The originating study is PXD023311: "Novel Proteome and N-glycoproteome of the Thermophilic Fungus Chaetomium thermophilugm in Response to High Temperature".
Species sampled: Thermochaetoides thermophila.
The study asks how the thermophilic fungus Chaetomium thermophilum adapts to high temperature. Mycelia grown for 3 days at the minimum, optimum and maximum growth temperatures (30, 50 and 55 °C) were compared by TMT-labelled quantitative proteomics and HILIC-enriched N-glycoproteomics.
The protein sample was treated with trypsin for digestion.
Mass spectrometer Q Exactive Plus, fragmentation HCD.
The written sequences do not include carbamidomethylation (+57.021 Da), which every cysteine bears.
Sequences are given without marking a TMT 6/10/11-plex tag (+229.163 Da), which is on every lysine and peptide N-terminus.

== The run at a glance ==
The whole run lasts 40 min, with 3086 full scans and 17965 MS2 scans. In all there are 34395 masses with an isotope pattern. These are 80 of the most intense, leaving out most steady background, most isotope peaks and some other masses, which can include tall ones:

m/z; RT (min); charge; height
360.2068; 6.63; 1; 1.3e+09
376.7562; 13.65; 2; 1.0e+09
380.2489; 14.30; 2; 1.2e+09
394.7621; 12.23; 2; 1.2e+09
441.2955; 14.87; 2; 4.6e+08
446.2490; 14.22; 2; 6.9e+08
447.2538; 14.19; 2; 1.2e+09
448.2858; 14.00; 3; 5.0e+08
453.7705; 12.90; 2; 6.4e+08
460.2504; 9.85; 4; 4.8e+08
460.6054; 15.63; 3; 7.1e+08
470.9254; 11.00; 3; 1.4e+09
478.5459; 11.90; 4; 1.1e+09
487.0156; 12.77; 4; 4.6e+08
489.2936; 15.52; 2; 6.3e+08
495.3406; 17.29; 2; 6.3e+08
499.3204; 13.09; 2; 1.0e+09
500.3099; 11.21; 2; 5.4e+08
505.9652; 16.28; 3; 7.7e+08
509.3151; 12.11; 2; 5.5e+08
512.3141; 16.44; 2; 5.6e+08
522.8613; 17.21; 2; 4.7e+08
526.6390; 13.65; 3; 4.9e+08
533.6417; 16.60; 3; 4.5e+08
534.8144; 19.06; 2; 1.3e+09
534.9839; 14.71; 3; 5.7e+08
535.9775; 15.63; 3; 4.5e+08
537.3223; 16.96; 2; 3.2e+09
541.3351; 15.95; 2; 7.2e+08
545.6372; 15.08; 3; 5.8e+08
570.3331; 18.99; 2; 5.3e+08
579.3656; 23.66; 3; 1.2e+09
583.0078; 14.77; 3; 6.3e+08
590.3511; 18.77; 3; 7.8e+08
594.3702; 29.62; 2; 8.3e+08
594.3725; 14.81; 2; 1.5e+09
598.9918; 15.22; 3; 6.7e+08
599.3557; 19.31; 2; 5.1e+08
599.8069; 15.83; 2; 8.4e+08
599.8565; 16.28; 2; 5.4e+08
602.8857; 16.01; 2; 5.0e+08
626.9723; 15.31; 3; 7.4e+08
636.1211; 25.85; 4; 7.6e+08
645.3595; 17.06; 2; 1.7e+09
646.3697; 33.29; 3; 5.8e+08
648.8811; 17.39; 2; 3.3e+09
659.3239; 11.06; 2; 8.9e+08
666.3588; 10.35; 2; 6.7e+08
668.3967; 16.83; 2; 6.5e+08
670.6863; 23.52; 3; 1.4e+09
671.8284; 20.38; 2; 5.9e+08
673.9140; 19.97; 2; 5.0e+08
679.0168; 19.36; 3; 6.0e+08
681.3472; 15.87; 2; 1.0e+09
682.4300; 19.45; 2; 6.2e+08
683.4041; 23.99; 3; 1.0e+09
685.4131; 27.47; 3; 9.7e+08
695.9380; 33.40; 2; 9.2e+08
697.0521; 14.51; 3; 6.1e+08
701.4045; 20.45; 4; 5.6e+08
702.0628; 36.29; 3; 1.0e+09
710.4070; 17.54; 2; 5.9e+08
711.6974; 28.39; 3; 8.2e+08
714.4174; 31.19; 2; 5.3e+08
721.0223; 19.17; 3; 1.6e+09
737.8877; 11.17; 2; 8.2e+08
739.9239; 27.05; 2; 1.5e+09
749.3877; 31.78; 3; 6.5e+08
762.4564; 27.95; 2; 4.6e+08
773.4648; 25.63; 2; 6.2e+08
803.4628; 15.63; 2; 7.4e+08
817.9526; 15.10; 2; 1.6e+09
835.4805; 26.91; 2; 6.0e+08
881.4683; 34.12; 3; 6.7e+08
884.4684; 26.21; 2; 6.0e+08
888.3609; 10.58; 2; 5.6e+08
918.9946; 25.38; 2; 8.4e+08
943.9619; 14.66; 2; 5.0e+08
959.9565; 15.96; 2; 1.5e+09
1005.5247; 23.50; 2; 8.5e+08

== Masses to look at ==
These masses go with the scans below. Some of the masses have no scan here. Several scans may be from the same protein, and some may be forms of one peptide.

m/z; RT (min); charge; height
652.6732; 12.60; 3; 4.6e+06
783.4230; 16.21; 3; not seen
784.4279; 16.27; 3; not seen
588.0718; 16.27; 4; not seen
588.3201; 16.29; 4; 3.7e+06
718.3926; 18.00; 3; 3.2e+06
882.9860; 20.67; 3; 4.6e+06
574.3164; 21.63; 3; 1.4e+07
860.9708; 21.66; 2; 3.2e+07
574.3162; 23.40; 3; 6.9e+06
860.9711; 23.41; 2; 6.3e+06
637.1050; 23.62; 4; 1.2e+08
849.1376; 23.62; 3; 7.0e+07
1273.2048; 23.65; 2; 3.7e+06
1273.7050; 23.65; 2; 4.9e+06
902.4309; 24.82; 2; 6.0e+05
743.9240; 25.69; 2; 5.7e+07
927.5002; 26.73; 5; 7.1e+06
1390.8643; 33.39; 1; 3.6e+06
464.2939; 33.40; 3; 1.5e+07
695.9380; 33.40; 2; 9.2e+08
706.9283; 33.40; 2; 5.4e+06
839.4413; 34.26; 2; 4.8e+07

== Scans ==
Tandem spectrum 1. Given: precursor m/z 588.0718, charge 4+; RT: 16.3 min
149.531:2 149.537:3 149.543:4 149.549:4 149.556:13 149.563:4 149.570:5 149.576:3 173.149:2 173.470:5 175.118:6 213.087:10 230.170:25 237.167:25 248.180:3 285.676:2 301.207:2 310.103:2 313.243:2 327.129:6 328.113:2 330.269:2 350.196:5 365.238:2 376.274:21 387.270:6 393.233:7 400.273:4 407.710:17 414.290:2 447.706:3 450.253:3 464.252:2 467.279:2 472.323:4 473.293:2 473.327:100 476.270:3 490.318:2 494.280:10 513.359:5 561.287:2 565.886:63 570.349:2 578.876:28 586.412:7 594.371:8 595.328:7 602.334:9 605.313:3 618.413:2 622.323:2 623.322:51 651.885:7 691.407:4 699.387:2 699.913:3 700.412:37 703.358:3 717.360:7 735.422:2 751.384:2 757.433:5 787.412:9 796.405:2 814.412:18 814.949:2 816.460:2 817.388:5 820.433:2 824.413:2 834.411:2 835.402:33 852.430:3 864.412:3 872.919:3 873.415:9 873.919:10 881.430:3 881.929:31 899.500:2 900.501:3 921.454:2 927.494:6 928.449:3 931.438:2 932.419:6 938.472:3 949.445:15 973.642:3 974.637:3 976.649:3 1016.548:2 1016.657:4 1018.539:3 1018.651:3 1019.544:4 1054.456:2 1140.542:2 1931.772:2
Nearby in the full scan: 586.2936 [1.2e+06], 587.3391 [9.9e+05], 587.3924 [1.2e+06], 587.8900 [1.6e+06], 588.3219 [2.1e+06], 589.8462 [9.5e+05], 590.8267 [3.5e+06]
Fragment ions: [(376.274, "y1+ +K"), (473.327, "y2+ +P"), (237.167, "y2++"), (586.412, "y3+ +I"), (594.371, "y6++ +KED"), (651.885, "y7++ +D"), (700.412, "y8++ +P"), (467.279, "y8+++"), (757.433, "y9++ +N"), (814.949, "y10++ +D"), (393.233, "b1+ +Y"), (494.280, "b2+ +T"), (623.322, "b3+ +E"), (835.402, "b5+ +PD"), (949.445, "b6+ +N"), (824.413, "b10++"), (881.929, "b11++ +D"), (938.472, "b12++ +I"), (691.407, "y8-H2O++"), (476.270, "b2-H2O+"), (605.313, "b3-H2O+"), (817.388, "b5-H2O+"), (931.438, "b6-H2O+"), (932.419, "b6-NH3+"), (751.384, "b9-NH3++"), (872.919, "b11-H2O++"), (873.415, "b11-NH3++"), (365.238, "a1+"), (595.328, "a3+"), (921.454, "a6+"), (213.087, "internal PD"), (327.129, "internal PDN"), (473.293, "internal DK"), (602.334, "internal DKE"), (699.387, "internal PDKE"), (717.360, "internal DKED"), (814.412, "internal PDKED"), (927.494, "internal PDKEDI"), (230.170, "cleaved tag"), (873.919, "b11-NH3++ isotope")]
Top candidate: YTEPDNPDKEDIPK as its M+1 isotope (99%)
Source protein: RHO1 GDP-GTP exchange protein 1-like protein (CTHT_0008080, G0RZY6, Chaetomium thermophilum)

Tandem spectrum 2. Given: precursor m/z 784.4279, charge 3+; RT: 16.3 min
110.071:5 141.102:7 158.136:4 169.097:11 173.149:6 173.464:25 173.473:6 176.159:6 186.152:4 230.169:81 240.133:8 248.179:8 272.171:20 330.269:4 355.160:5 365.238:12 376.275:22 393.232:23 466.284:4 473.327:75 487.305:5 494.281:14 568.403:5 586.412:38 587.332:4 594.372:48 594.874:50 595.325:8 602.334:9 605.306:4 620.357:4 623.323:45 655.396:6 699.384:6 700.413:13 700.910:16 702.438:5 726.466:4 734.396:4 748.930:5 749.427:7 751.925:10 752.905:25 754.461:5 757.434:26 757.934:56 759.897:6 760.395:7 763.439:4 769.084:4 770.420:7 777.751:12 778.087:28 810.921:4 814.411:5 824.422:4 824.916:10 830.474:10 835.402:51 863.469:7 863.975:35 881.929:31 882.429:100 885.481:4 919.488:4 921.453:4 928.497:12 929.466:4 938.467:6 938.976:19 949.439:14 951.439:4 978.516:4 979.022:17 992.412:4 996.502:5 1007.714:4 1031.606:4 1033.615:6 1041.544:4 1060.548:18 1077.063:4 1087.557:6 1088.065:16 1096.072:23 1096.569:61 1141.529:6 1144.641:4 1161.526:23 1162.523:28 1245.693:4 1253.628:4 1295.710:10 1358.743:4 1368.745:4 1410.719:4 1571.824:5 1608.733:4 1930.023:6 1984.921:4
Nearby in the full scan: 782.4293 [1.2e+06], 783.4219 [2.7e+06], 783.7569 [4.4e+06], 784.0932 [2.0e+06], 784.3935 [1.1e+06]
Fragment ions: [(376.275, "y1+ +K"), (473.327, "y2+ +P"), (586.412, "y3+ +I"), (830.474, "y5+ +ED"), (594.372, "y6++ +K"), (700.413, "y8++ +PD"), (757.434, "y9++ +N"), (863.469, "y11++ +PD"), (978.516, "y13++ +TE"), (393.232, "b1+ +Y"), (494.281, "b2+ +T"), (623.323, "b3+ +E"), (835.402, "b5+ +PD"), (949.439, "b6+ +N"), (1161.526, "b8+ +PD"), (759.897, "b9++ +K"), (824.422, "b10++ +E"), (881.929, "b11++ +D"), (938.467, "b12++ +I"), (568.403, "y3-H2O+"), (919.488, "y12-NH3++"), (605.306, "b3-H2O+"), (929.466, "b12-H2O++"), (365.238, "a1+"), (466.284, "a2+"), (595.325, "a3+"), (921.453, "a6+"), (777.751, "p-NH3+++"), (602.334, "internal DKE"), (699.384, "internal PDKE"), (814.411, "internal PDKED"), (230.169, "cleaved tag"), (594.874, "y6++ isotope"), (700.910, "y8++ isotope"), (757.934, "y9++ isotope"), (760.395, "b9++ isotope"), (778.087, "p-NH3+++ isotope"), (863.975, "y11++ isotope"), (882.429, "b11++ isotope"), (938.976, "b12++ isotope"), (979.022, "y13++ isotope"), (1162.523, "b8+ isotope")]
Top candidate: YTEPDNPDKEDIPK as its M+3 isotope (99%)
Source protein: RHO1 GDP-GTP exchange protein 1-like protein (CTHT_0008080, G0RZY6, Chaetomium thermophilum)

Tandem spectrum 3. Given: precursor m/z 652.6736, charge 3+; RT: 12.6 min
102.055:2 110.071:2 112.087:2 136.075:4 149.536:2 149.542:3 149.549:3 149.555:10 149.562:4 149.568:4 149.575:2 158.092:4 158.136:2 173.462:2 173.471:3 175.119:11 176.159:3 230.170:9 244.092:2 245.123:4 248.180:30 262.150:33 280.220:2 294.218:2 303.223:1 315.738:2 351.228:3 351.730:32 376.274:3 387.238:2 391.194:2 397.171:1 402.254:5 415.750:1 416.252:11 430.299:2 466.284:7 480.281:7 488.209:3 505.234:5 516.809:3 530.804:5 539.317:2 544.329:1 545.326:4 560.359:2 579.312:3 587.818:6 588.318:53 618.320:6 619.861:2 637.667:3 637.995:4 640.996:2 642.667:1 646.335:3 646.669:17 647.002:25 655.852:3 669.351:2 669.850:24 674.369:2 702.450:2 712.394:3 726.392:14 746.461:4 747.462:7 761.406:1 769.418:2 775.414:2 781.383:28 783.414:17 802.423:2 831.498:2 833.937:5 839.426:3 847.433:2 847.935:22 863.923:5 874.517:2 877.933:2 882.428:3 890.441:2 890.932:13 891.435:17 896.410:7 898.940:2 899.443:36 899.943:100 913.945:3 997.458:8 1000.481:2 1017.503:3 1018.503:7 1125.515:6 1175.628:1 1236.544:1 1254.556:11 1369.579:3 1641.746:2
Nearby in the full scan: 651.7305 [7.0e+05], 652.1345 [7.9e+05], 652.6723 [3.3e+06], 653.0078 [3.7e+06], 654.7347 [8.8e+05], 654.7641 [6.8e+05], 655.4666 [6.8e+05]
Fragment ions: [(175.119, "y1+ +R"), (262.150, "y2+ +S"), (391.194, "y3+ +E"), (505.234, "y4+ +N"), (618.320, "y5+ +L"), (781.383, "y6+ +Y"), (896.410, "y7+ +D"), (997.458, "y8+ +T"), (1125.515, "y9+ +Q"), (1254.556, "y10+ +E"), (1369.579, "y11+ +D"), (294.218, "b1++ +K"), (702.450, "b2+ +D"), (351.730, "b2++"), (831.498, "b3+ +E"), (416.252, "b3++"), (480.281, "b4++ +Q"), (530.804, "b5++ +T"), (1175.628, "b6+ +D"), (588.318, "b6++"), (669.850, "b7++ +Y"), (726.392, "b8++ +L"), (783.414, "b9++ +N"), (847.935, "b10++ +E"), (158.092, "y1-NH3+"), (245.123, "y2-NH3+"), (488.209, "y4-NH3+"), (1236.544, "y10-H2O+"), (579.312, "b6-H2O++"), (839.426, "b10-NH3++"), (646.669, "p-H2O+++"), (647.002, "p-NH3+++"), (244.092, "internal NE"), (102.055, "immonium E"), (112.087, "immonium R-NH3"), (136.075, "immonium Y"), (230.170, "cleaved tag")]
Top candidate: KDEQTDYLNESR (99%)
Source protein: Heat shock protein hsp90-like protein (CTHT_0068330, G0SH15, Chaetomium thermophilum)

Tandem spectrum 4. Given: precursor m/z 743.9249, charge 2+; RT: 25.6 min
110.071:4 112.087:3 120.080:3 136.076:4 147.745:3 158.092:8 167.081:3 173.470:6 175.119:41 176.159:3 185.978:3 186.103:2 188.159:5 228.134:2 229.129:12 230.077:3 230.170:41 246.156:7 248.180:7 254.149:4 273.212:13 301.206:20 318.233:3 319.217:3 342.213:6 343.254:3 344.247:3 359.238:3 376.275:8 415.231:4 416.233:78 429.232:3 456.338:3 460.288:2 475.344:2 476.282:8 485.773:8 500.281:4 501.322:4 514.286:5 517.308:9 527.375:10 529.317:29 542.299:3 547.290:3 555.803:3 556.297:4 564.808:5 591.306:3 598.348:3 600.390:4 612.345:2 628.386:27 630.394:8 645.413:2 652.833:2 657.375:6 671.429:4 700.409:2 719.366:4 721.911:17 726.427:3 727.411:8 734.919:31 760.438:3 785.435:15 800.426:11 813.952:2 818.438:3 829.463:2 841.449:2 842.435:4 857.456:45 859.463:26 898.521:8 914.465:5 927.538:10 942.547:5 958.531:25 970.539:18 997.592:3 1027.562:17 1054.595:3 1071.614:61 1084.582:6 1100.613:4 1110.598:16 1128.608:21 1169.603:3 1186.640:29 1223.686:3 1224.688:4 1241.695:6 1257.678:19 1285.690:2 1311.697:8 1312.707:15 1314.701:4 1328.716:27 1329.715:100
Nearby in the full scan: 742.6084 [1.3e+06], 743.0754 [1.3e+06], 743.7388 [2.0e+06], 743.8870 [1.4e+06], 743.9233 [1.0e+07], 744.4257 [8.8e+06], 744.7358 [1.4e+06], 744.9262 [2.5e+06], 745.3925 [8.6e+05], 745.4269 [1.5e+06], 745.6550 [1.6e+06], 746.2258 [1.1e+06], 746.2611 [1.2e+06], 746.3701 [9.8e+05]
Fragment ions: [(175.119, "y1+ +R"), (246.156, "y2+ +A"), (359.238, "y3+ +I"), (460.288, "y4+ +T"), (517.308, "y5+ +G"), (630.394, "y6+ +L"), (859.463, "y8+ +N[Deamidated]N"), (958.531, "y9+ +V"), (1071.614, "y10+ +L"), (1186.640, "y11+ +D"), (301.206, "b1+ +A"), (416.233, "b2+ +D"), (529.317, "b3+ +L"), (628.386, "b4+ +V"), (857.456, "b6+ +N[Deamidated]N"), (970.539, "b7+ +L"), (1027.562, "b8+ +G"), (1128.608, "b9+ +T"), (1241.695, "b10+ +I"), (158.092, "y1-NH3+"), (229.129, "y2-NH3+"), (342.213, "y3-NH3+"), (500.281, "y5-NH3+"), (726.427, "y7-H2O+"), (727.411, "y7-NH3+"), (841.449, "y8-H2O+"), (842.435, "y8-NH3+"), (1054.595, "y10-NH3+"), (1110.598, "b9-H2O+"), (1223.686, "b10-H2O+"), (273.212, "a1+"), (501.322, "a3+"), (600.390, "a4+"), (829.463, "a6+"), (942.547, "a7+"), (1100.613, "a9+"), (734.919, "p-H2O++"), (228.134, "internal NL"), (230.077, "internal N[Deamidated]N"), (112.087, "immonium R-NH3"), (230.170, "cleaved tag"), (1224.688, "b10-H2O+ isotope")]
Top candidate: ADLVN[Deamidated]NLGTIAR (75%); ADLVNN[Deamidated]LGTIAR (25%)
Source protein: Heat shock protein hsp90-like protein (CTHT_0068330, G0SH15, Chaetomium thermophilum)

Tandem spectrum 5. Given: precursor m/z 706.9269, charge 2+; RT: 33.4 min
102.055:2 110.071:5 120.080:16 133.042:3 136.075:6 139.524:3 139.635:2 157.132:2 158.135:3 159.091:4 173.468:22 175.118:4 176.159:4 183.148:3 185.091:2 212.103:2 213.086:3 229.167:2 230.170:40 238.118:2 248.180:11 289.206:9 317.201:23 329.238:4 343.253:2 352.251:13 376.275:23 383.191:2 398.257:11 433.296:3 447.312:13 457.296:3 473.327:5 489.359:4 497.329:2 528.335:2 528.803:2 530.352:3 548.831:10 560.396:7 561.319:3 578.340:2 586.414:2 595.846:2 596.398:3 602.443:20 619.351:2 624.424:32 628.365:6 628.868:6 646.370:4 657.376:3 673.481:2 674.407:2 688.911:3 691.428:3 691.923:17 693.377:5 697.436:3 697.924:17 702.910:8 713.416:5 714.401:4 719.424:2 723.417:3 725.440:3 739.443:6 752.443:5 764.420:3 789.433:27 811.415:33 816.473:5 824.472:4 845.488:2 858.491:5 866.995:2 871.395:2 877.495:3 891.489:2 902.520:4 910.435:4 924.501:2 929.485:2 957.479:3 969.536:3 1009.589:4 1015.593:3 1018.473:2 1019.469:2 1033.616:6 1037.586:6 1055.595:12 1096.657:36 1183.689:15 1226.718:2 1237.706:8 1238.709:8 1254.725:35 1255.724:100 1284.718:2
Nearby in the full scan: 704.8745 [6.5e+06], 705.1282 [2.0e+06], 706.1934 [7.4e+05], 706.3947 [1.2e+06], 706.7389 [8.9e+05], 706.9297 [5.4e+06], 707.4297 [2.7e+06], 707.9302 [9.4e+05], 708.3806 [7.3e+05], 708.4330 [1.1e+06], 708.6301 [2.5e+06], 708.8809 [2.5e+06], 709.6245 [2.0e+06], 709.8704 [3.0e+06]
Fragment ions: [(376.275, "y1+ +K"), (489.359, "y2+ +L"), (602.443, "y3+ +L"), (1096.657, "y7+"), (548.831, "y7++"), (317.201, "b1+ +S"), (561.319, "b3+ +PF"), (674.407, "b4+ +L"), (811.415, "b5+ +D[Cation:Na]"), (924.501, "b6+ +L"), (1037.586, "b7+ +L"), (289.206, "a1+"), (1009.589, "a7+"), (697.924, "p-H2O++"), (120.080, "immonium F"), (230.170, "cleaved tag")]
Top candidate: SPFLDLLK and a sodium ion in place of a proton (+21.982 Da), position not fixed by the fragments (90%)
Source protein: Heat shock protein hsp90-like protein (CTHT_0068330, G0SH15, Chaetomium thermophilum)

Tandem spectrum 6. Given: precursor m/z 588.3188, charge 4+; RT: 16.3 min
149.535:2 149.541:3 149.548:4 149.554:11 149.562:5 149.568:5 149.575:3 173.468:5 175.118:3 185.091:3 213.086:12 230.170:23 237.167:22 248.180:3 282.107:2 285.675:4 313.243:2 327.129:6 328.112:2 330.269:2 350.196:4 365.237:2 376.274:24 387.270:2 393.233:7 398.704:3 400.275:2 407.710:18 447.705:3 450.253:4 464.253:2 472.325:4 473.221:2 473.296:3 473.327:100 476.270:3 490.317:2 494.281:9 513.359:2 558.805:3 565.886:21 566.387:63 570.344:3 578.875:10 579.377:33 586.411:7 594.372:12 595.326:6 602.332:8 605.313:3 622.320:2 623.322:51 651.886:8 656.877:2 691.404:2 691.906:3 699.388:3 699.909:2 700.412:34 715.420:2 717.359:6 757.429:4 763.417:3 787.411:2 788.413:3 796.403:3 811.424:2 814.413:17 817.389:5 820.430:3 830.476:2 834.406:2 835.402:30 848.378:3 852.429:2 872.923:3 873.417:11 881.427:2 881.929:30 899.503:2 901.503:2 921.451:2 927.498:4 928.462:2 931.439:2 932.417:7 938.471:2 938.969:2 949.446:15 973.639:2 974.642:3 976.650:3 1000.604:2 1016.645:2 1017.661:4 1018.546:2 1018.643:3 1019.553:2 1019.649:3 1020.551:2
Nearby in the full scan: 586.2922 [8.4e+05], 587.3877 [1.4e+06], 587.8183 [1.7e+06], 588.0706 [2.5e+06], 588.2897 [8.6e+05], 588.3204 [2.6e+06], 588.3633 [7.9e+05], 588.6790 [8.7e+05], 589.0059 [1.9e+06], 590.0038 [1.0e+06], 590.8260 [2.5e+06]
Fragment ions: [(376.274, "y1+ +K"), (473.327, "y2+ +P"), (237.167, "y2++"), (586.411, "y3+ +I"), (830.476, "y5+ +ED"), (594.372, "y6++ +K"), (651.886, "y7++ +D"), (700.412, "y8++ +P"), (757.429, "y9++ +N"), (393.233, "b1+ +Y"), (494.281, "b2+ +T"), (623.322, "b3+ +E"), (835.402, "b5+ +PD"), (949.446, "b6+ +N"), (881.929, "b11++"), (938.471, "b12++ +I"), (691.404, "y8-H2O++"), (691.906, "y8-NH3++"), (476.270, "b2-H2O+"), (605.313, "b3-H2O+"), (817.389, "b5-H2O+"), (931.439, "b6-H2O+"), (932.417, "b6-NH3+"), (872.923, "b11-H2O++"), (873.417, "b11-NH3++"), (365.237, "a1+"), (595.326, "a3+"), (921.451, "a6+"), (185.091, "internal PD-CO"), (213.086, "internal PD"), (327.129, "internal PDN"), (570.344, "internal PDK"), (602.332, "internal DKE"), (699.388, "internal PDKE"), (715.420, "internal KEDI"), (717.359, "internal DKED"), (814.413, "internal PDKED"), (927.498, "internal PDKEDI"), (230.170, "cleaved tag"), (938.969, "b12++ isotope")]
Top candidate: YTEPDNPDKEDIPK as its M+2 isotope (99%)
Source protein: RHO1 GDP-GTP exchange protein 1-like protein (CTHT_0008080, G0RZY6, Chaetomium thermophilum)

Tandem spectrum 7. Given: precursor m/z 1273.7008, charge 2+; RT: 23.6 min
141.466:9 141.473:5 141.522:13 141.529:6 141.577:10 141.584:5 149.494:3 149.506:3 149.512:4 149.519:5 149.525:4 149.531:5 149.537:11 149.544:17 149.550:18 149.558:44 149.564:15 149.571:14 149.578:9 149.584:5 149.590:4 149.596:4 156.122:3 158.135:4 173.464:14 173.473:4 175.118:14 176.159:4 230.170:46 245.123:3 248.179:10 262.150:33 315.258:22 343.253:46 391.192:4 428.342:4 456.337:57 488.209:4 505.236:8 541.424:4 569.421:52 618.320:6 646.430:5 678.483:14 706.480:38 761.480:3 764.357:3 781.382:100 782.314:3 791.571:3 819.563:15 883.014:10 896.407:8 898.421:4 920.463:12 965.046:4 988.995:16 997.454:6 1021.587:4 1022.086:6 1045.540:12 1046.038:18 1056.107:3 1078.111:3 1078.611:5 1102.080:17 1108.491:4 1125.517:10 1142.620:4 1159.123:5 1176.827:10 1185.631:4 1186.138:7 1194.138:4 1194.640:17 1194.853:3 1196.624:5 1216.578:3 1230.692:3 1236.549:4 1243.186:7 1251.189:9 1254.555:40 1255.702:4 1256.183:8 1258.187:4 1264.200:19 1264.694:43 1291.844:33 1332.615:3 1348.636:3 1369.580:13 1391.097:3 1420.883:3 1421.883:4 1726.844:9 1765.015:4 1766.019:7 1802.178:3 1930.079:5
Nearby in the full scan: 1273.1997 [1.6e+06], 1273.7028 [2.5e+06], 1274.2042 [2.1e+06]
Fragment ions: [(175.118, "y1+ +R"), (262.150, "y2+ +S"), (391.192, "y3+ +E"), (505.236, "y4+ +N"), (618.320, "y5+ +L"), (781.382, "y6+ +Y"), (896.407, "y7+ +D"), (997.454, "y8+ +T"), (1125.517, "y9+ +Q"), (1254.555, "y10+ +E"), (1369.580, "y11+ +D"), (1726.844, "y12+ +K"), (920.463, "y13++ +L"), (988.995, "y14++ +H"), (1045.540, "y15++ +L"), (1102.080, "y16++ +I"), (343.253, "b1+ +I"), (456.337, "b2+ +I"), (569.421, "b3+ +L"), (706.480, "b4+ +H"), (819.563, "b5+ +L"), (1176.827, "b6+ +K"), (1291.844, "b7+ +D"), (1420.883, "b8+ +E"), (1765.015, "b11+ +QTD"), (883.014, "b11++"), (1078.111, "b14++ +YLN"), (1142.620, "b15++ +E"), (1186.138, "b16++ +S"), (245.123, "y2-NH3+"), (488.209, "y4-NH3+"), (764.357, "y6-NH3+"), (1108.491, "y9-NH3+"), (1236.549, "y10-H2O+"), (315.258, "a1+"), (428.342, "a2+"), (541.424, "a3+"), (678.483, "a4+"), (791.571, "a5+"), (1264.200, "p-H2O++"), (1264.694, "p-NH3++"), (230.170, "cleaved tag"), (1046.038, "y15++ isotope"), (1078.611, "b14++ isotope"), (1421.883, "b8+ isotope"), (1766.019, "b11+ isotope")]
Top candidate: IILHLKDEQTDYLNESR as its M+1 isotope (99%)
Source protein: Heat shock protein hsp90-like protein (CTHT_0068330, G0SH15, Chaetomium thermophilum)

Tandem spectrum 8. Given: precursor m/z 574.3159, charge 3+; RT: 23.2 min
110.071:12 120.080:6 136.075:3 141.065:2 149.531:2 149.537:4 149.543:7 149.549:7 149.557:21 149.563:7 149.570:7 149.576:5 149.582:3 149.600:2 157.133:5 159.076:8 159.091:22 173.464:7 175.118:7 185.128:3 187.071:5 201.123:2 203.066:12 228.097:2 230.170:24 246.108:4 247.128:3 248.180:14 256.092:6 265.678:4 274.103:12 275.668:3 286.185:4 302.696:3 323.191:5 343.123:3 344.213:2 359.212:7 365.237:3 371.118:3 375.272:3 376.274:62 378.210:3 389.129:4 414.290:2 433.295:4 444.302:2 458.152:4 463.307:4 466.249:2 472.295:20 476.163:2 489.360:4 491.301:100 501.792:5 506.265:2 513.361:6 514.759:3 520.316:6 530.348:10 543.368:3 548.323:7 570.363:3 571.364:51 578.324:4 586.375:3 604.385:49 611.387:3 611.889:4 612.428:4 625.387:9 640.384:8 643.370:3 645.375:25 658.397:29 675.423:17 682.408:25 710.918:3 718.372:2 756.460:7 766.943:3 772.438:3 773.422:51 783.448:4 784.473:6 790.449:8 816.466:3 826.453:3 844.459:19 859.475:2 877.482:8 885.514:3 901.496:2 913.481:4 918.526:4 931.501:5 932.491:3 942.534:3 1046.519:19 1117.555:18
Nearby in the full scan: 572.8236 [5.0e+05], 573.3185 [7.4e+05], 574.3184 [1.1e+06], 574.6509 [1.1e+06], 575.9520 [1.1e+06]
Fragment ions: [(376.274, "y1+ +K"), (491.301, "y2+ +D"), (604.385, "y3+ +L"), (302.696, "y3++"), (675.423, "y4+ +A"), (790.449, "y5+ +D"), (877.482, "y6+ +S"), (359.212, "b1+ +E"), (472.295, "b2+ +L"), (571.364, "b3+ +V"), (658.397, "b4+ +S"), (773.422, "b5+ +N[Deamidated]"), (844.459, "b6+ +A"), (1046.519, "b8+ +SD"), (1117.555, "b9+ +A"), (586.375, "y3-H2O+"), (772.438, "y5-H2O+"), (859.475, "y6-H2O+"), (466.249, "y7-NH3++"), (640.384, "b4-H2O+"), (826.453, "b6-H2O+"), (913.481, "b7-H2O+"), (444.302, "a2+"), (543.368, "a3+"), (816.466, "a6+"), (141.065, "internal AS-H2O"), (157.133, "internal AL-CO"), (159.076, "internal AS"), (185.128, "internal AL"), (187.071, "internal N[Deamidated]A"), (203.066, "internal SN[Deamidated]"), (256.092, "internal SN[Deamidated]A-H2O"), (274.103, "internal SN[Deamidated]A"), (389.129, "internal N[Deamidated]ASD"), (230.170, "cleaved tag")]
Top candidate: ELVSN[Deamidated]ASDALDK (99%)
Source protein: Heat shock protein hsp90-like protein (CTHT_0068330, G0SH15, Chaetomium thermophilum)

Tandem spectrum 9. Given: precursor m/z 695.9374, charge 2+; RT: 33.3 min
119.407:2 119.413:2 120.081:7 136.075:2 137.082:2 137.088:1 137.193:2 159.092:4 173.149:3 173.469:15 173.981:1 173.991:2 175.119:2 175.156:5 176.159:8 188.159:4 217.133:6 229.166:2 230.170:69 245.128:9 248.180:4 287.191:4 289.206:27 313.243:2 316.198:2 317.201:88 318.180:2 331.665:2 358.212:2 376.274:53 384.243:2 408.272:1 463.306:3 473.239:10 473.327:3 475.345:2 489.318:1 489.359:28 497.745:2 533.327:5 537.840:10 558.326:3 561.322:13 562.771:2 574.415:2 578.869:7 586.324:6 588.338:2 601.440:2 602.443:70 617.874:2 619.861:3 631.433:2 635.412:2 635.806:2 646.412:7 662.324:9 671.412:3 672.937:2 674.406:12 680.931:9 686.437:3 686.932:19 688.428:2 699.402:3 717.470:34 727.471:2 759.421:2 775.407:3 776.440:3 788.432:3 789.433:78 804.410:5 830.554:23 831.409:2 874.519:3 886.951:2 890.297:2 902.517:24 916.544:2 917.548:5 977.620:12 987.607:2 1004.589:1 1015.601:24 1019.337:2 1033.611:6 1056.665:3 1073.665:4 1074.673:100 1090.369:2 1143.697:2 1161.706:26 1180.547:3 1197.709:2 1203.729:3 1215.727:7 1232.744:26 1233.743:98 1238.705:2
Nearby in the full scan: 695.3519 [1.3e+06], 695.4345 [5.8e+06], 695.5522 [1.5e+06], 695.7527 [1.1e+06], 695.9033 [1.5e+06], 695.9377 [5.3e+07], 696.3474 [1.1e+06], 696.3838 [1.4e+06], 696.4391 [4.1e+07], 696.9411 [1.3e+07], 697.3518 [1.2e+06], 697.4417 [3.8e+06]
Relative to scan 5, the neutral mass is about 21.98 Da lighter. The peaks in common include scan 5's b1+, b3+, b4+, y1+, y2+ and y3+. Shifted by that mass, divided by the ion's charge: that scan's b5+ to 789.433, b6+ to 902.517, b7+ to 1015.601, y7+ to 1074.673, y7++ to 537.840.
Fragment ions: [(376.274, "y1+ +K"), (489.359, "y2+ +L"), (602.443, "y3+ +L"), (717.470, "y4+ +D"), (830.554, "y5+ +L"), (977.620, "y6+ +F"), (489.318, "y6++"), (1074.673, "y7+ +P"), (537.840, "y7++"), (317.201, "b1+ +S"), (561.322, "b3+ +PF"), (674.406, "b4+ +L"), (789.433, "b5+ +D"), (902.517, "b6+ +L"), (1015.601, "b7+ +L"), (1056.665, "y7-H2O+"), (289.206, "a1+"), (533.327, "a3+"), (646.412, "a4+"), (874.519, "a6+"), (987.607, "a7+"), (686.932, "p-H2O++"), (217.133, "internal PF-CO"), (245.128, "internal PF"), (358.212, "internal PFL"), (473.239, "internal PFLD"), (586.324, "internal PFLDL"), (699.402, "internal PFLDLL"), (120.081, "immonium F"), (230.170, "cleaved tag")]
Top candidate: SPFLDLLK (99%)
Source protein: Heat shock protein hsp90-like protein (CTHT_0068330, G0SH15, Chaetomium thermophilum)

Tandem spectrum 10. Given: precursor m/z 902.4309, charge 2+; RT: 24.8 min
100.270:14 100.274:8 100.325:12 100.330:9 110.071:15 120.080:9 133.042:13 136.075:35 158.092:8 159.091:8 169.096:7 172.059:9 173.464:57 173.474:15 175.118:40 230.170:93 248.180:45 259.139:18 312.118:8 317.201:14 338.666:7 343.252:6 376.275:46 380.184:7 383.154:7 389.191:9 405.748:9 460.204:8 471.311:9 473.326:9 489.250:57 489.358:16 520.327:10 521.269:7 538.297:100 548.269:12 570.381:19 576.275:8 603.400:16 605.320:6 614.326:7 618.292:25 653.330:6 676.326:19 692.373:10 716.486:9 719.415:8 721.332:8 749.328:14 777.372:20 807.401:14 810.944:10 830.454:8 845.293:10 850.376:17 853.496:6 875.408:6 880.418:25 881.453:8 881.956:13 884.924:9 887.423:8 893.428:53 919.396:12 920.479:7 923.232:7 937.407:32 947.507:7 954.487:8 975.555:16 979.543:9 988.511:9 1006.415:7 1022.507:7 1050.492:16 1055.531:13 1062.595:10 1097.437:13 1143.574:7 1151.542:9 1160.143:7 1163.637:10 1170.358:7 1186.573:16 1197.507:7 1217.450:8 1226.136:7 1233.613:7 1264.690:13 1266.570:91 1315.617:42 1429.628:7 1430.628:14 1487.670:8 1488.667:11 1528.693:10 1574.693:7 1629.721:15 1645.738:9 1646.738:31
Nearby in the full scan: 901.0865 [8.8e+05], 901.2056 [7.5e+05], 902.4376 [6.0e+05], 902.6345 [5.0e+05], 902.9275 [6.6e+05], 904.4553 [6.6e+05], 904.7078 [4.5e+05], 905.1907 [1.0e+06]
Fragment ions: [(175.118, "y1+ +R"), (538.297, "y4+ +YVT"), (653.330, "y5+ +D"), (954.487, "y8+ +SLT"), (1055.531, "y9+ +T"), (1186.573, "y10+ +M"), (1315.617, "y11+ +E"), (1430.628, "y12+ +D"), (1487.670, "y13+ +G"), (317.201, "b1+ +S"), (489.250, "b3+ +GD"), (618.292, "b4+ +E"), (749.328, "b5+ +M"), (850.376, "b6+ +T"), (937.407, "b7+ +S"), (1050.492, "b8+ +L"), (1151.542, "b9+ +T"), (1266.570, "b10+ +D"), (1429.628, "b11+ +Y"), (1528.693, "b12+ +V"), (158.092, "y1-NH3+"), (259.139, "y2-NH3+"), (521.269, "y4-NH3+"), (919.396, "b7-H2O+"), (721.332, "a5+"), (893.428, "p-H2O++"), (136.075, "immonium Y"), (230.170, "cleaved tag"), (1488.667, "y13+ isotope")]
Top candidate: SGDEMTSLTDYVTR (99%)
Source protein: Heat shock protein hsp90-like protein (CTHT_0068330, G0SH15, Chaetomium thermophilum)

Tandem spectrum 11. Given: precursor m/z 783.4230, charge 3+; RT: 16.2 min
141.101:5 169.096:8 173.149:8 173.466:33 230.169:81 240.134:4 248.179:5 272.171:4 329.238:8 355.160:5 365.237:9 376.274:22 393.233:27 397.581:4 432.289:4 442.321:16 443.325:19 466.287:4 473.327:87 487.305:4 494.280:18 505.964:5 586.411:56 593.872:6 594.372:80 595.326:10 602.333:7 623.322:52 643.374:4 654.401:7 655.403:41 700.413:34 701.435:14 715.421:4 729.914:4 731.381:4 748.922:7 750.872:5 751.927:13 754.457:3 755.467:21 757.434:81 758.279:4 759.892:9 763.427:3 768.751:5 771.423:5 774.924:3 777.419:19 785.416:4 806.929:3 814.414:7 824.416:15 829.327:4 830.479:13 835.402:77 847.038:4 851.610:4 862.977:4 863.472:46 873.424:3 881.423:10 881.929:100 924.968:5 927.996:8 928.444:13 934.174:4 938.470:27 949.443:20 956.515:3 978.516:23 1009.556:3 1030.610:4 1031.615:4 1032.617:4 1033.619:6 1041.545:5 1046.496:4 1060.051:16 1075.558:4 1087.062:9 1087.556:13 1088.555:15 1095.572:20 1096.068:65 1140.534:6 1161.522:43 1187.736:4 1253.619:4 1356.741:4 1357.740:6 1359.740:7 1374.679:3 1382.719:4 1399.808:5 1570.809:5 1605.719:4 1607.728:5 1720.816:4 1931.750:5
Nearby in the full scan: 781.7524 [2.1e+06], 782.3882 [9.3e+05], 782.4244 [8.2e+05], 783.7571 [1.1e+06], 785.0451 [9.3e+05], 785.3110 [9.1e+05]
Fragment ions: [(376.274, "y1+ +K"), (473.327, "y2+ +P"), (586.411, "y3+ +I"), (701.435, "y4+ +D"), (830.479, "y5+ +E"), (1187.736, "y6+ +K"), (594.372, "y6++"), (1399.808, "y8+ +PD"), (700.413, "y8++"), (757.434, "y9++ +N"), (863.472, "y11++ +PD"), (927.996, "y12++ +E"), (978.516, "y13++ +T"), (393.233, "b1+ +Y"), (494.280, "b2+ +T"), (623.322, "b3+ +E"), (835.402, "b5+ +PD"), (949.443, "b6+ +N"), (1046.496, "b7+ +P"), (1161.522, "b8+ +D"), (759.892, "b9++ +K"), (824.416, "b10++ +E"), (881.929, "b11++ +D"), (938.470, "b12++ +I"), (643.374, "y7-NH3++"), (748.922, "y9-NH3++"), (365.237, "a1+"), (466.287, "a2+"), (595.326, "a3+"), (777.419, "p-H2O+++"), (487.305, "internal KE"), (602.333, "internal DKE"), (715.421, "internal KEDI"), (814.414, "internal PDKED"), (230.169, "cleaved tag")]
Top candidate: YTEPDNPDKEDIPK (99%)
Source protein: RHO1 GDP-GTP exchange protein 1-like protein (CTHT_0008080, G0RZY6, Chaetomium thermophilum)

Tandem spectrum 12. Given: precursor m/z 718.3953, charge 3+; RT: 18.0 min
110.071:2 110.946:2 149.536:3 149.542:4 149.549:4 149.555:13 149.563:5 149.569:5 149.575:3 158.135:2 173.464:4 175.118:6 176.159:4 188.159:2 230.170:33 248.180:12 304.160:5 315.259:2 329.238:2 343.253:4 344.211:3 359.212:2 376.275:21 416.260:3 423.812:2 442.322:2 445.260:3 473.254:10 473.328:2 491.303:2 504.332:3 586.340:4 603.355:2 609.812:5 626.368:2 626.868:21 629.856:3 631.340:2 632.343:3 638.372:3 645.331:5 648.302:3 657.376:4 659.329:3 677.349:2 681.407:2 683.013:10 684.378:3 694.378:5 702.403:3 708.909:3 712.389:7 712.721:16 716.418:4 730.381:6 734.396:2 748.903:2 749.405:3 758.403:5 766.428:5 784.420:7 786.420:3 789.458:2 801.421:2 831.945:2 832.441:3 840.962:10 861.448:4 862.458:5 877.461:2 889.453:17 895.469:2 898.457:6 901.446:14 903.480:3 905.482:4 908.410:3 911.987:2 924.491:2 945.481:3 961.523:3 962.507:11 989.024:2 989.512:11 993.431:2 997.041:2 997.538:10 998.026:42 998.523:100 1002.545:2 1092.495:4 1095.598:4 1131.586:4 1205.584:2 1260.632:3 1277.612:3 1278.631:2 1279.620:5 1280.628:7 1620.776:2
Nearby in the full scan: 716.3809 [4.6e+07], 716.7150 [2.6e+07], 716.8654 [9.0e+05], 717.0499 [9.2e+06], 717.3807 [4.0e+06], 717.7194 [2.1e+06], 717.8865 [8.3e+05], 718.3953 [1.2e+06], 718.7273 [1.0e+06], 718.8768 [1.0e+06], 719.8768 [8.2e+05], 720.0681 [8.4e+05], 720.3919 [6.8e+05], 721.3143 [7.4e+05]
Fragment ions: [(376.275, "y1+ +K"), (491.303, "y2+ +D"), (638.372, "y3+ +F"), (766.428, "y4+ +Q"), (895.469, "y5+ +E"), (626.868, "y6++ +K"), (684.378, "y7++ +D"), (748.903, "y8++ +E"), (784.420, "y9++ +A"), (840.962, "y10++ +I"), (905.482, "y11++ +E"), (344.211, "b1+ +N"), (473.254, "b2+ +E"), (586.340, "b3+ +I"), (657.376, "b4+ +A"), (786.420, "b5+ +E"), (901.446, "b6+ +D"), (629.856, "b7++ +K"), (694.378, "b8++ +E"), (758.403, "b9++ +Q"), (831.945, "b10++ +F"), (889.453, "b11++ +D"), (749.405, "y4-NH3+"), (877.461, "y5-H2O+"), (832.441, "y10-NH3++"), (445.260, "a2+"), (712.389, "p-H2O+++"), (712.721, "p-NH3+++"), (230.170, "cleaved tag")]
Top candidate: NEIAEDKEQFDK (99%)
Source protein: Heat shock protein hsp90-like protein (CTHT_0068330, G0SH15, Chaetomium thermophilum)

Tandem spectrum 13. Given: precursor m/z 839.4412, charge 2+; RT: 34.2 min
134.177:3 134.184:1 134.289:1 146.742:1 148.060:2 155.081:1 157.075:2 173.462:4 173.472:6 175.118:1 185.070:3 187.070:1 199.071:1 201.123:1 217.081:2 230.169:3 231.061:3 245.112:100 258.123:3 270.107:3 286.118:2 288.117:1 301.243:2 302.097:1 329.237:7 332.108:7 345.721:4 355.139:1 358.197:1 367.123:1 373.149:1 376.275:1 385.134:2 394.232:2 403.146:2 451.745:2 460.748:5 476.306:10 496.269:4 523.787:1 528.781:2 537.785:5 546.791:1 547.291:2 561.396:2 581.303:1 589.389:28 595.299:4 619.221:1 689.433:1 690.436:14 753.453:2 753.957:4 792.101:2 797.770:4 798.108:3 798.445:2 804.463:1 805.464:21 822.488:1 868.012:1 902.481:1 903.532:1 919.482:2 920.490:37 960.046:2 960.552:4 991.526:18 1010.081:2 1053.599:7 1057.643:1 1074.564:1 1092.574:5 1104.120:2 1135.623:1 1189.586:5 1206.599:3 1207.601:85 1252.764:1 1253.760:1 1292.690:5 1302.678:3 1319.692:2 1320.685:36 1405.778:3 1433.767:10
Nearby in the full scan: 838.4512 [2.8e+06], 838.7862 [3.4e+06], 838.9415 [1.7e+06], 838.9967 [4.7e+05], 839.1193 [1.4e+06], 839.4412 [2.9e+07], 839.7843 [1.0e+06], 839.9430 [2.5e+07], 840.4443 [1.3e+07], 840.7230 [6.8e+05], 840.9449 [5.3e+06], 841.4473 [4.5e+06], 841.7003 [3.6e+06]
Fragment ions: [(148.060, "y1+ +E"), (245.112, "y2+ +P"), (358.197, "y3+ +I"), (329.237, "b1+ +V"), (476.306, "b2+ +F"), (589.389, "b3+ +I"), (690.436, "b4+ +T"), (805.464, "b5+ +D"), (920.490, "b6+ +D"), (991.526, "b7+ +A"), (1092.574, "b8+ +T"), (1207.601, "b9+ +D"), (1320.685, "b10+ +L"), (1433.767, "b11+ +I"), (902.481, "b6-H2O+"), (1074.564, "b8-H2O+"), (1189.586, "b9-H2O+"), (1302.678, "b10-H2O+"), (301.243, "a1+"), (561.396, "a3+"), (1292.690, "a10+"), (1405.778, "a11+"), (187.070, "internal DA"), (199.071, "internal TD-H2O"), (217.081, "internal TD"), (231.061, "internal DD"), (270.107, "internal DAT-H2O"), (288.117, "internal DAT"), (302.097, "internal DDA"), (332.108, "internal TDD"), (403.146, "internal TDDA"), (230.169, "cleaved tag")]
Top candidate: VFITDDATDLIPE (99%)
Source protein: Heat shock protein hsp90-like protein (CTHT_0068330, G0SH15, Chaetomium thermophilum)

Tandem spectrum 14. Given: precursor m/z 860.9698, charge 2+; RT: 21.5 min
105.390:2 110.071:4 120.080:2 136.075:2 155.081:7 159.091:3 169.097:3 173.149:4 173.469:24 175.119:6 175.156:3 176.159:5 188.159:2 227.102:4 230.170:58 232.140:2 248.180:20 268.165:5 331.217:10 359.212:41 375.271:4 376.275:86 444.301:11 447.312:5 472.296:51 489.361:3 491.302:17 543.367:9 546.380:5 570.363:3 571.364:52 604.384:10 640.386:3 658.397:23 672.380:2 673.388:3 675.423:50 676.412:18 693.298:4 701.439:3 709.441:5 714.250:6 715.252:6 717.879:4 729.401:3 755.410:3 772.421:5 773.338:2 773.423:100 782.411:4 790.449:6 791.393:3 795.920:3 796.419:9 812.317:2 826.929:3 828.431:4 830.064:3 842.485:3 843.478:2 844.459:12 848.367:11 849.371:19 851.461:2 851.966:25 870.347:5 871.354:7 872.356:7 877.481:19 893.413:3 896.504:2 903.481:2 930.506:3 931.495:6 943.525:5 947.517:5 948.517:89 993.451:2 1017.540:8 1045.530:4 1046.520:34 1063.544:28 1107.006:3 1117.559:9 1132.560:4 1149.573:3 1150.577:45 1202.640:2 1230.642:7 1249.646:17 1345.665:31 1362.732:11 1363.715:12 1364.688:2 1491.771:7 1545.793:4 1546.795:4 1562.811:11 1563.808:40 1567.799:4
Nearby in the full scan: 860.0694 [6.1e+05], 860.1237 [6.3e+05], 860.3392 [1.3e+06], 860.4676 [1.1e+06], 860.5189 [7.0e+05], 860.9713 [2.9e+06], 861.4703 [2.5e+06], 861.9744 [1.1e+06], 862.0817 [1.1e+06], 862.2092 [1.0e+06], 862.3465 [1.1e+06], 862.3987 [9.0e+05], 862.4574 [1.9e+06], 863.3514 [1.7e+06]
Same neutral mass as scan 8, in a different charge state, but 2 min earlier. Shared peaks include scan 8's b8+, b9+, y1+, y2+, y3+, y4+, y5+ and y6+.
Fragment ions: [(376.275, "y1+ +K"), (491.302, "y2+ +D"), (604.384, "y3+ +L"), (675.423, "y4+ +A"), (790.449, "y5+ +D"), (877.481, "y6+ +S"), (948.517, "y7+ +A"), (1063.544, "y8+ +N[Deamidated]"), (1150.577, "y9+ +S"), (1249.646, "y10+ +V"), (1362.732, "y11+ +L"), (359.212, "b1+ +E"), (472.296, "b2+ +L"), (571.364, "b3+ +V"), (658.397, "b4+ +S"), (773.423, "b5+ +N[Deamidated]"), (844.459, "b6+ +A"), (931.495, "b7+ +S"), (1046.520, "b8+ +D"), (1117.559, "b9+ +A"), (1230.642, "b10+ +L"), (1345.665, "b11+ +D"), (930.506, "y7-H2O+"), (1045.530, "y8-H2O+"), (1132.560, "y9-H2O+"), (640.386, "b4-H2O+"), (755.410, "b5-H2O+"), (331.217, "a1+"), (444.301, "a2+"), (543.367, "a3+"), (1202.640, "a10+"), (851.966, "p-H2O++"), (230.170, "cleaved tag")]
Top candidate: ELVSN[Deamidated]ASDALDK (99%)
Source protein: Heat shock protein hsp90-like protein (CTHT_0068330, G0SH15, Chaetomium thermophilum)

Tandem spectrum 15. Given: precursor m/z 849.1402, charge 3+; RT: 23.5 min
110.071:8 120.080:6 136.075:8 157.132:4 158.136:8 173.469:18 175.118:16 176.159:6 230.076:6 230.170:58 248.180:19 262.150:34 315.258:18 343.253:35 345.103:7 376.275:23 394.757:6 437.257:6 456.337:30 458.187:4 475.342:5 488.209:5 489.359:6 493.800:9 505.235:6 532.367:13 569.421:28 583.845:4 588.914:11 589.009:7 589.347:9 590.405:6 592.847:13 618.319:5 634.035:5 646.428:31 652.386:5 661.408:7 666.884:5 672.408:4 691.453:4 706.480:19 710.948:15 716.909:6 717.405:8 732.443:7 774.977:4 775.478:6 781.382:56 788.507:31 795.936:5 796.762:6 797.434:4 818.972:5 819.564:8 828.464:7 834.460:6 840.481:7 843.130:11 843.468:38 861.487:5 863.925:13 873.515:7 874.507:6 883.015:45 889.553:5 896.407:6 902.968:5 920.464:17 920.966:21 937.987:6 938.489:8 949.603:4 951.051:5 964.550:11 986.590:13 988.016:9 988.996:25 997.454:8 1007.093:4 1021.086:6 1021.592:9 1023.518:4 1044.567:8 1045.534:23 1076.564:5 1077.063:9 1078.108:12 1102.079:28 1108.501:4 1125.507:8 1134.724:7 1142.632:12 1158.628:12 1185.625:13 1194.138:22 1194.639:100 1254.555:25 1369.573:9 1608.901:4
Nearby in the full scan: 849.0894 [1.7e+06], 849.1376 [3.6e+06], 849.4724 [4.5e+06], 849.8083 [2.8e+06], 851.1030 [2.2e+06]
Relative to scan 3, this peptide measures about 589.40 Da heavier. The peaks in common include scan 3's y4+, y5+, y6+, y7+, y8+, y9+, y10+ and y11+. Shifted by that mass, divided by the ion's charge: that scan's b1++ to 588.914 (b6++ here), b2++ to 646.428 (b7++ here), b3++ to 710.948 (b8++ here), b4++ to 774.977 (b9++ here), b6++ to 883.015 (b11++ here).
Fragment ions: [(175.118, "y1+ +R"), (262.150, "y2+ +S"), (505.235, "y4+ +NE"), (618.319, "y5+ +L"), (781.382, "y6+ +Y"), (896.407, "y7+ +D"), (997.454, "y8+ +T"), (1125.507, "y9+ +Q"), (1254.555, "y10+ +E"), (1369.573, "y11+ +D"), (863.925, "y12++ +K"), (920.464, "y13++ +L"), (988.996, "y14++ +H"), (1045.534, "y15++ +L"), (1102.079, "y16++ +I"), (343.253, "b1+ +I"), (456.337, "b2+ +I"), (569.421, "b3+ +L"), (706.480, "b4+ +H"), (819.564, "b5+ +L"), (588.914, "b6++ +K"), (646.428, "b7++ +D"), (710.948, "b8++ +E"), (774.977, "b9++ +Q"), (883.015, "b11++ +TD"), (964.550, "b12++ +Y"), (1021.086, "b13++ +L"), (1078.108, "b14++ +N"), (1142.632, "b15++ +E"), (488.209, "y4-NH3+"), (874.507, "b11-NH3++"), (315.258, "a1+"), (843.130, "p-H2O+++"), (843.468, "p-NH3+++"), (110.071, "immonium H"), (136.075, "immonium Y"), (230.170, "cleaved tag"), (775.478, "b9++ isotope"), (920.966, "y13++ isotope"), (1021.592, "b13++ isotope")]
Top candidate: IILHLKDEQTDYLNESR (99%)
Source protein: Heat shock protein hsp90-like protein (CTHT_0068330, G0SH15, Chaetomium thermophilum)

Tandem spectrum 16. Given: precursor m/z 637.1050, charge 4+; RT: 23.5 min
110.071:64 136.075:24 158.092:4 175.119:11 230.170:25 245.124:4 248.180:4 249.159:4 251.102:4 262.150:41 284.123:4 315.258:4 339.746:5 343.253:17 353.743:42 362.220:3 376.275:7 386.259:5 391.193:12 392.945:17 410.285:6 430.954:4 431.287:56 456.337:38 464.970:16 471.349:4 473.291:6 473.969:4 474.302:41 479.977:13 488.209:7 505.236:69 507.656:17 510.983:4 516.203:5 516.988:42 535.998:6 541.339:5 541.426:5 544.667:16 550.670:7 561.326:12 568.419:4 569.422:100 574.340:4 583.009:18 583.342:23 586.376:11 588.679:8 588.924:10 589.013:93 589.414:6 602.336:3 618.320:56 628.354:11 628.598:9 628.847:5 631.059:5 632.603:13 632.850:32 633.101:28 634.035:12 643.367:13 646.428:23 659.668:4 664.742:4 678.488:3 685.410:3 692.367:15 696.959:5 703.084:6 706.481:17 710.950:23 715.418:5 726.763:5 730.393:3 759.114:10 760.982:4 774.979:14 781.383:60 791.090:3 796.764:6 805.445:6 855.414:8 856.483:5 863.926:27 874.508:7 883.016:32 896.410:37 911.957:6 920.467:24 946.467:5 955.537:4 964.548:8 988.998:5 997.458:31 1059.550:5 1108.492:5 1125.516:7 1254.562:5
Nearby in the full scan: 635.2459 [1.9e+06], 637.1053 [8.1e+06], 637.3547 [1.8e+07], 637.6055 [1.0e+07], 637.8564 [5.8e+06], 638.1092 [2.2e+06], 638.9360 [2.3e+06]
The same neutral mass as scan 15, in a different charge state and at about the same time. Shared peaks include scan 15's y6+, y7+, y8+, y9+, y10+, y12++, y13++ and y14++.
Fragment ions: [(175.119, "y1+ +R"), (262.150, "y2+ +S"), (391.193, "y3+ +E"), (505.236, "y4+ +N"), (618.320, "y5+ +L"), (781.383, "y6+ +Y"), (896.410, "y7+ +D"), (997.458, "y8+ +T"), (1125.516, "y9+ +Q"), (1254.562, "y10+ +E"), (863.926, "y12++ +KD"), (920.467, "y13++ +L"), (988.998, "y14++ +H"), (659.668, "y14+++"), (343.253, "b1+ +I"), (456.337, "b2+ +I"), (569.422, "b3+ +L"), (706.481, "b4+ +H"), (353.743, "b4++"), (410.285, "b5++ +L"), (392.945, "b6+++ +K"), (646.428, "b7++ +D"), (431.287, "b7+++"), (710.950, "b8++ +E"), (474.302, "b8+++"), (774.979, "b9++ +Q"), (516.988, "b9+++"), (550.670, "b10+++ +T"), (883.016, "b11++ +D"), (589.013, "b11+++"), (964.548, "b12++ +Y"), (643.367, "b12+++"), (158.092, "y1-NH3+"), (245.124, "y2-NH3+"), (488.209, "y4-NH3+"), (1108.492, "y9-NH3+"), (855.414, "y12-NH3++"), (911.957, "y13-NH3++"), (874.508, "b11-NH3++"), (955.537, "b12-H2O++"), (315.258, "a1+"), (541.426, "a3+"), (678.488, "a4+"), (632.603, "p-H2O++++"), (632.850, "p-NH3++++"), (471.349, "internal LK"), (473.291, "internal KD"), (586.376, "internal LKD"), (602.336, "internal KDE"), (715.418, "internal LKDE"), (730.393, "internal KDEQ"), (110.071, "immonium H"), (136.075, "immonium Y"), (230.170, "cleaved tag"), (633.101, "p-NH3++++ isotope")]
Top candidate: IILHLKDEQTDYLNESR (99%)
Source protein: Heat shock protein hsp90-like protein (CTHT_0068330, G0SH15, Chaetomium thermophilum)

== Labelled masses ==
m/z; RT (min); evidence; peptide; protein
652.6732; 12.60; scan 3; KDEQTDYLNESR; Heat shock protein hsp90-like protein (G0SH15)
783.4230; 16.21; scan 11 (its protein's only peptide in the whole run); YTEPDNPDKEDIPK; RHO1 GDP-GTP exchange protein 1-like protein (G0RZY6) (rests on one peptide)
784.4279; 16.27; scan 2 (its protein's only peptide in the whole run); YTEPDNPDKEDIPK as its M+3 isotope; RHO1 GDP-GTP exchange protein 1-like protein (G0RZY6) (rests on one peptide)
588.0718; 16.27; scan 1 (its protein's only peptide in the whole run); YTEPDNPDKEDIPK as its M+1 isotope; RHO1 GDP-GTP exchange protein 1-like protein (G0RZY6) (rests on one peptide)
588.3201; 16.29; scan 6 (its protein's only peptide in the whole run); YTEPDNPDKEDIPK as its M+2 isotope; RHO1 GDP-GTP exchange protein 1-like protein (G0RZY6) (rests on one peptide)
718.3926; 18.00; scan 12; NEIAEDKEQFDK; Heat shock protein hsp90-like protein (G0SH15)
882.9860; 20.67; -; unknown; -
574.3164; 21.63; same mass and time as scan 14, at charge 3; ELVSN[Deamidated]ASDALDK; Heat shock protein hsp90-like protein (G0SH15)
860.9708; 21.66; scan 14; ELVSN[Deamidated]ASDALDK; Heat shock protein hsp90-like protein (G0SH15)
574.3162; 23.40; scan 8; ELVSN[Deamidated]ASDALDK; Heat shock protein hsp90-like protein (G0SH15)
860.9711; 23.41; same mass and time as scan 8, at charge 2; ELVSN[Deamidated]ASDALDK; Heat shock protein hsp90-like protein (G0SH15)
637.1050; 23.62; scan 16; IILHLKDEQTDYLNESR; Heat shock protein hsp90-like protein (G0SH15)
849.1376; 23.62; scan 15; IILHLKDEQTDYLNESR; Heat shock protein hsp90-like protein (G0SH15)
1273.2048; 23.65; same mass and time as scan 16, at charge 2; IILHLKDEQTDYLNESR; Heat shock protein hsp90-like protein (G0SH15)
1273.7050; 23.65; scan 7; IILHLKDEQTDYLNESR as its M+1 isotope; Heat shock protein hsp90-like protein (G0SH15)
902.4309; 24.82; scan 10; SGDEMTSLTDYVTR; Heat shock protein hsp90-like protein (G0SH15)
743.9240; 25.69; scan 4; ADLVN[Deamidated]NLGTIAR (site uncertain); Heat shock protein hsp90-like protein (G0SH15)
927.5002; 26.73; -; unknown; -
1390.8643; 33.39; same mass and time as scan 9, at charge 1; SPFLDLLK; Heat shock protein hsp90-like protein (G0SH15)
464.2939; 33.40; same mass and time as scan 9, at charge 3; SPFLDLLK; Heat shock protein hsp90-like protein (G0SH15)
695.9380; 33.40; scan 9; SPFLDLLK; Heat shock protein hsp90-like protein (G0SH15)
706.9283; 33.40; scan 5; SPFLDLLK + a sodium ion in place of a proton (+21.982 Da) (site open); Heat shock protein hsp90-like protein (G0SH15)
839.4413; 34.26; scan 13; VFITDDATDLIPE; Heat shock protein hsp90-like protein (G0SH15)

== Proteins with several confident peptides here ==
- Scans 3, 4, 5, 7, 8, 9, 10, 12, 13, 14, 15 and 16: 8 peptides of Heat shock protein hsp90-like protein (CTHT_0068330, G0SH15, Chaetomium thermophilum). These scans cover residues 34-45, 88-99, 174-190, 349-361, 406-417, 451-464 and 486-493 of its 709 residues.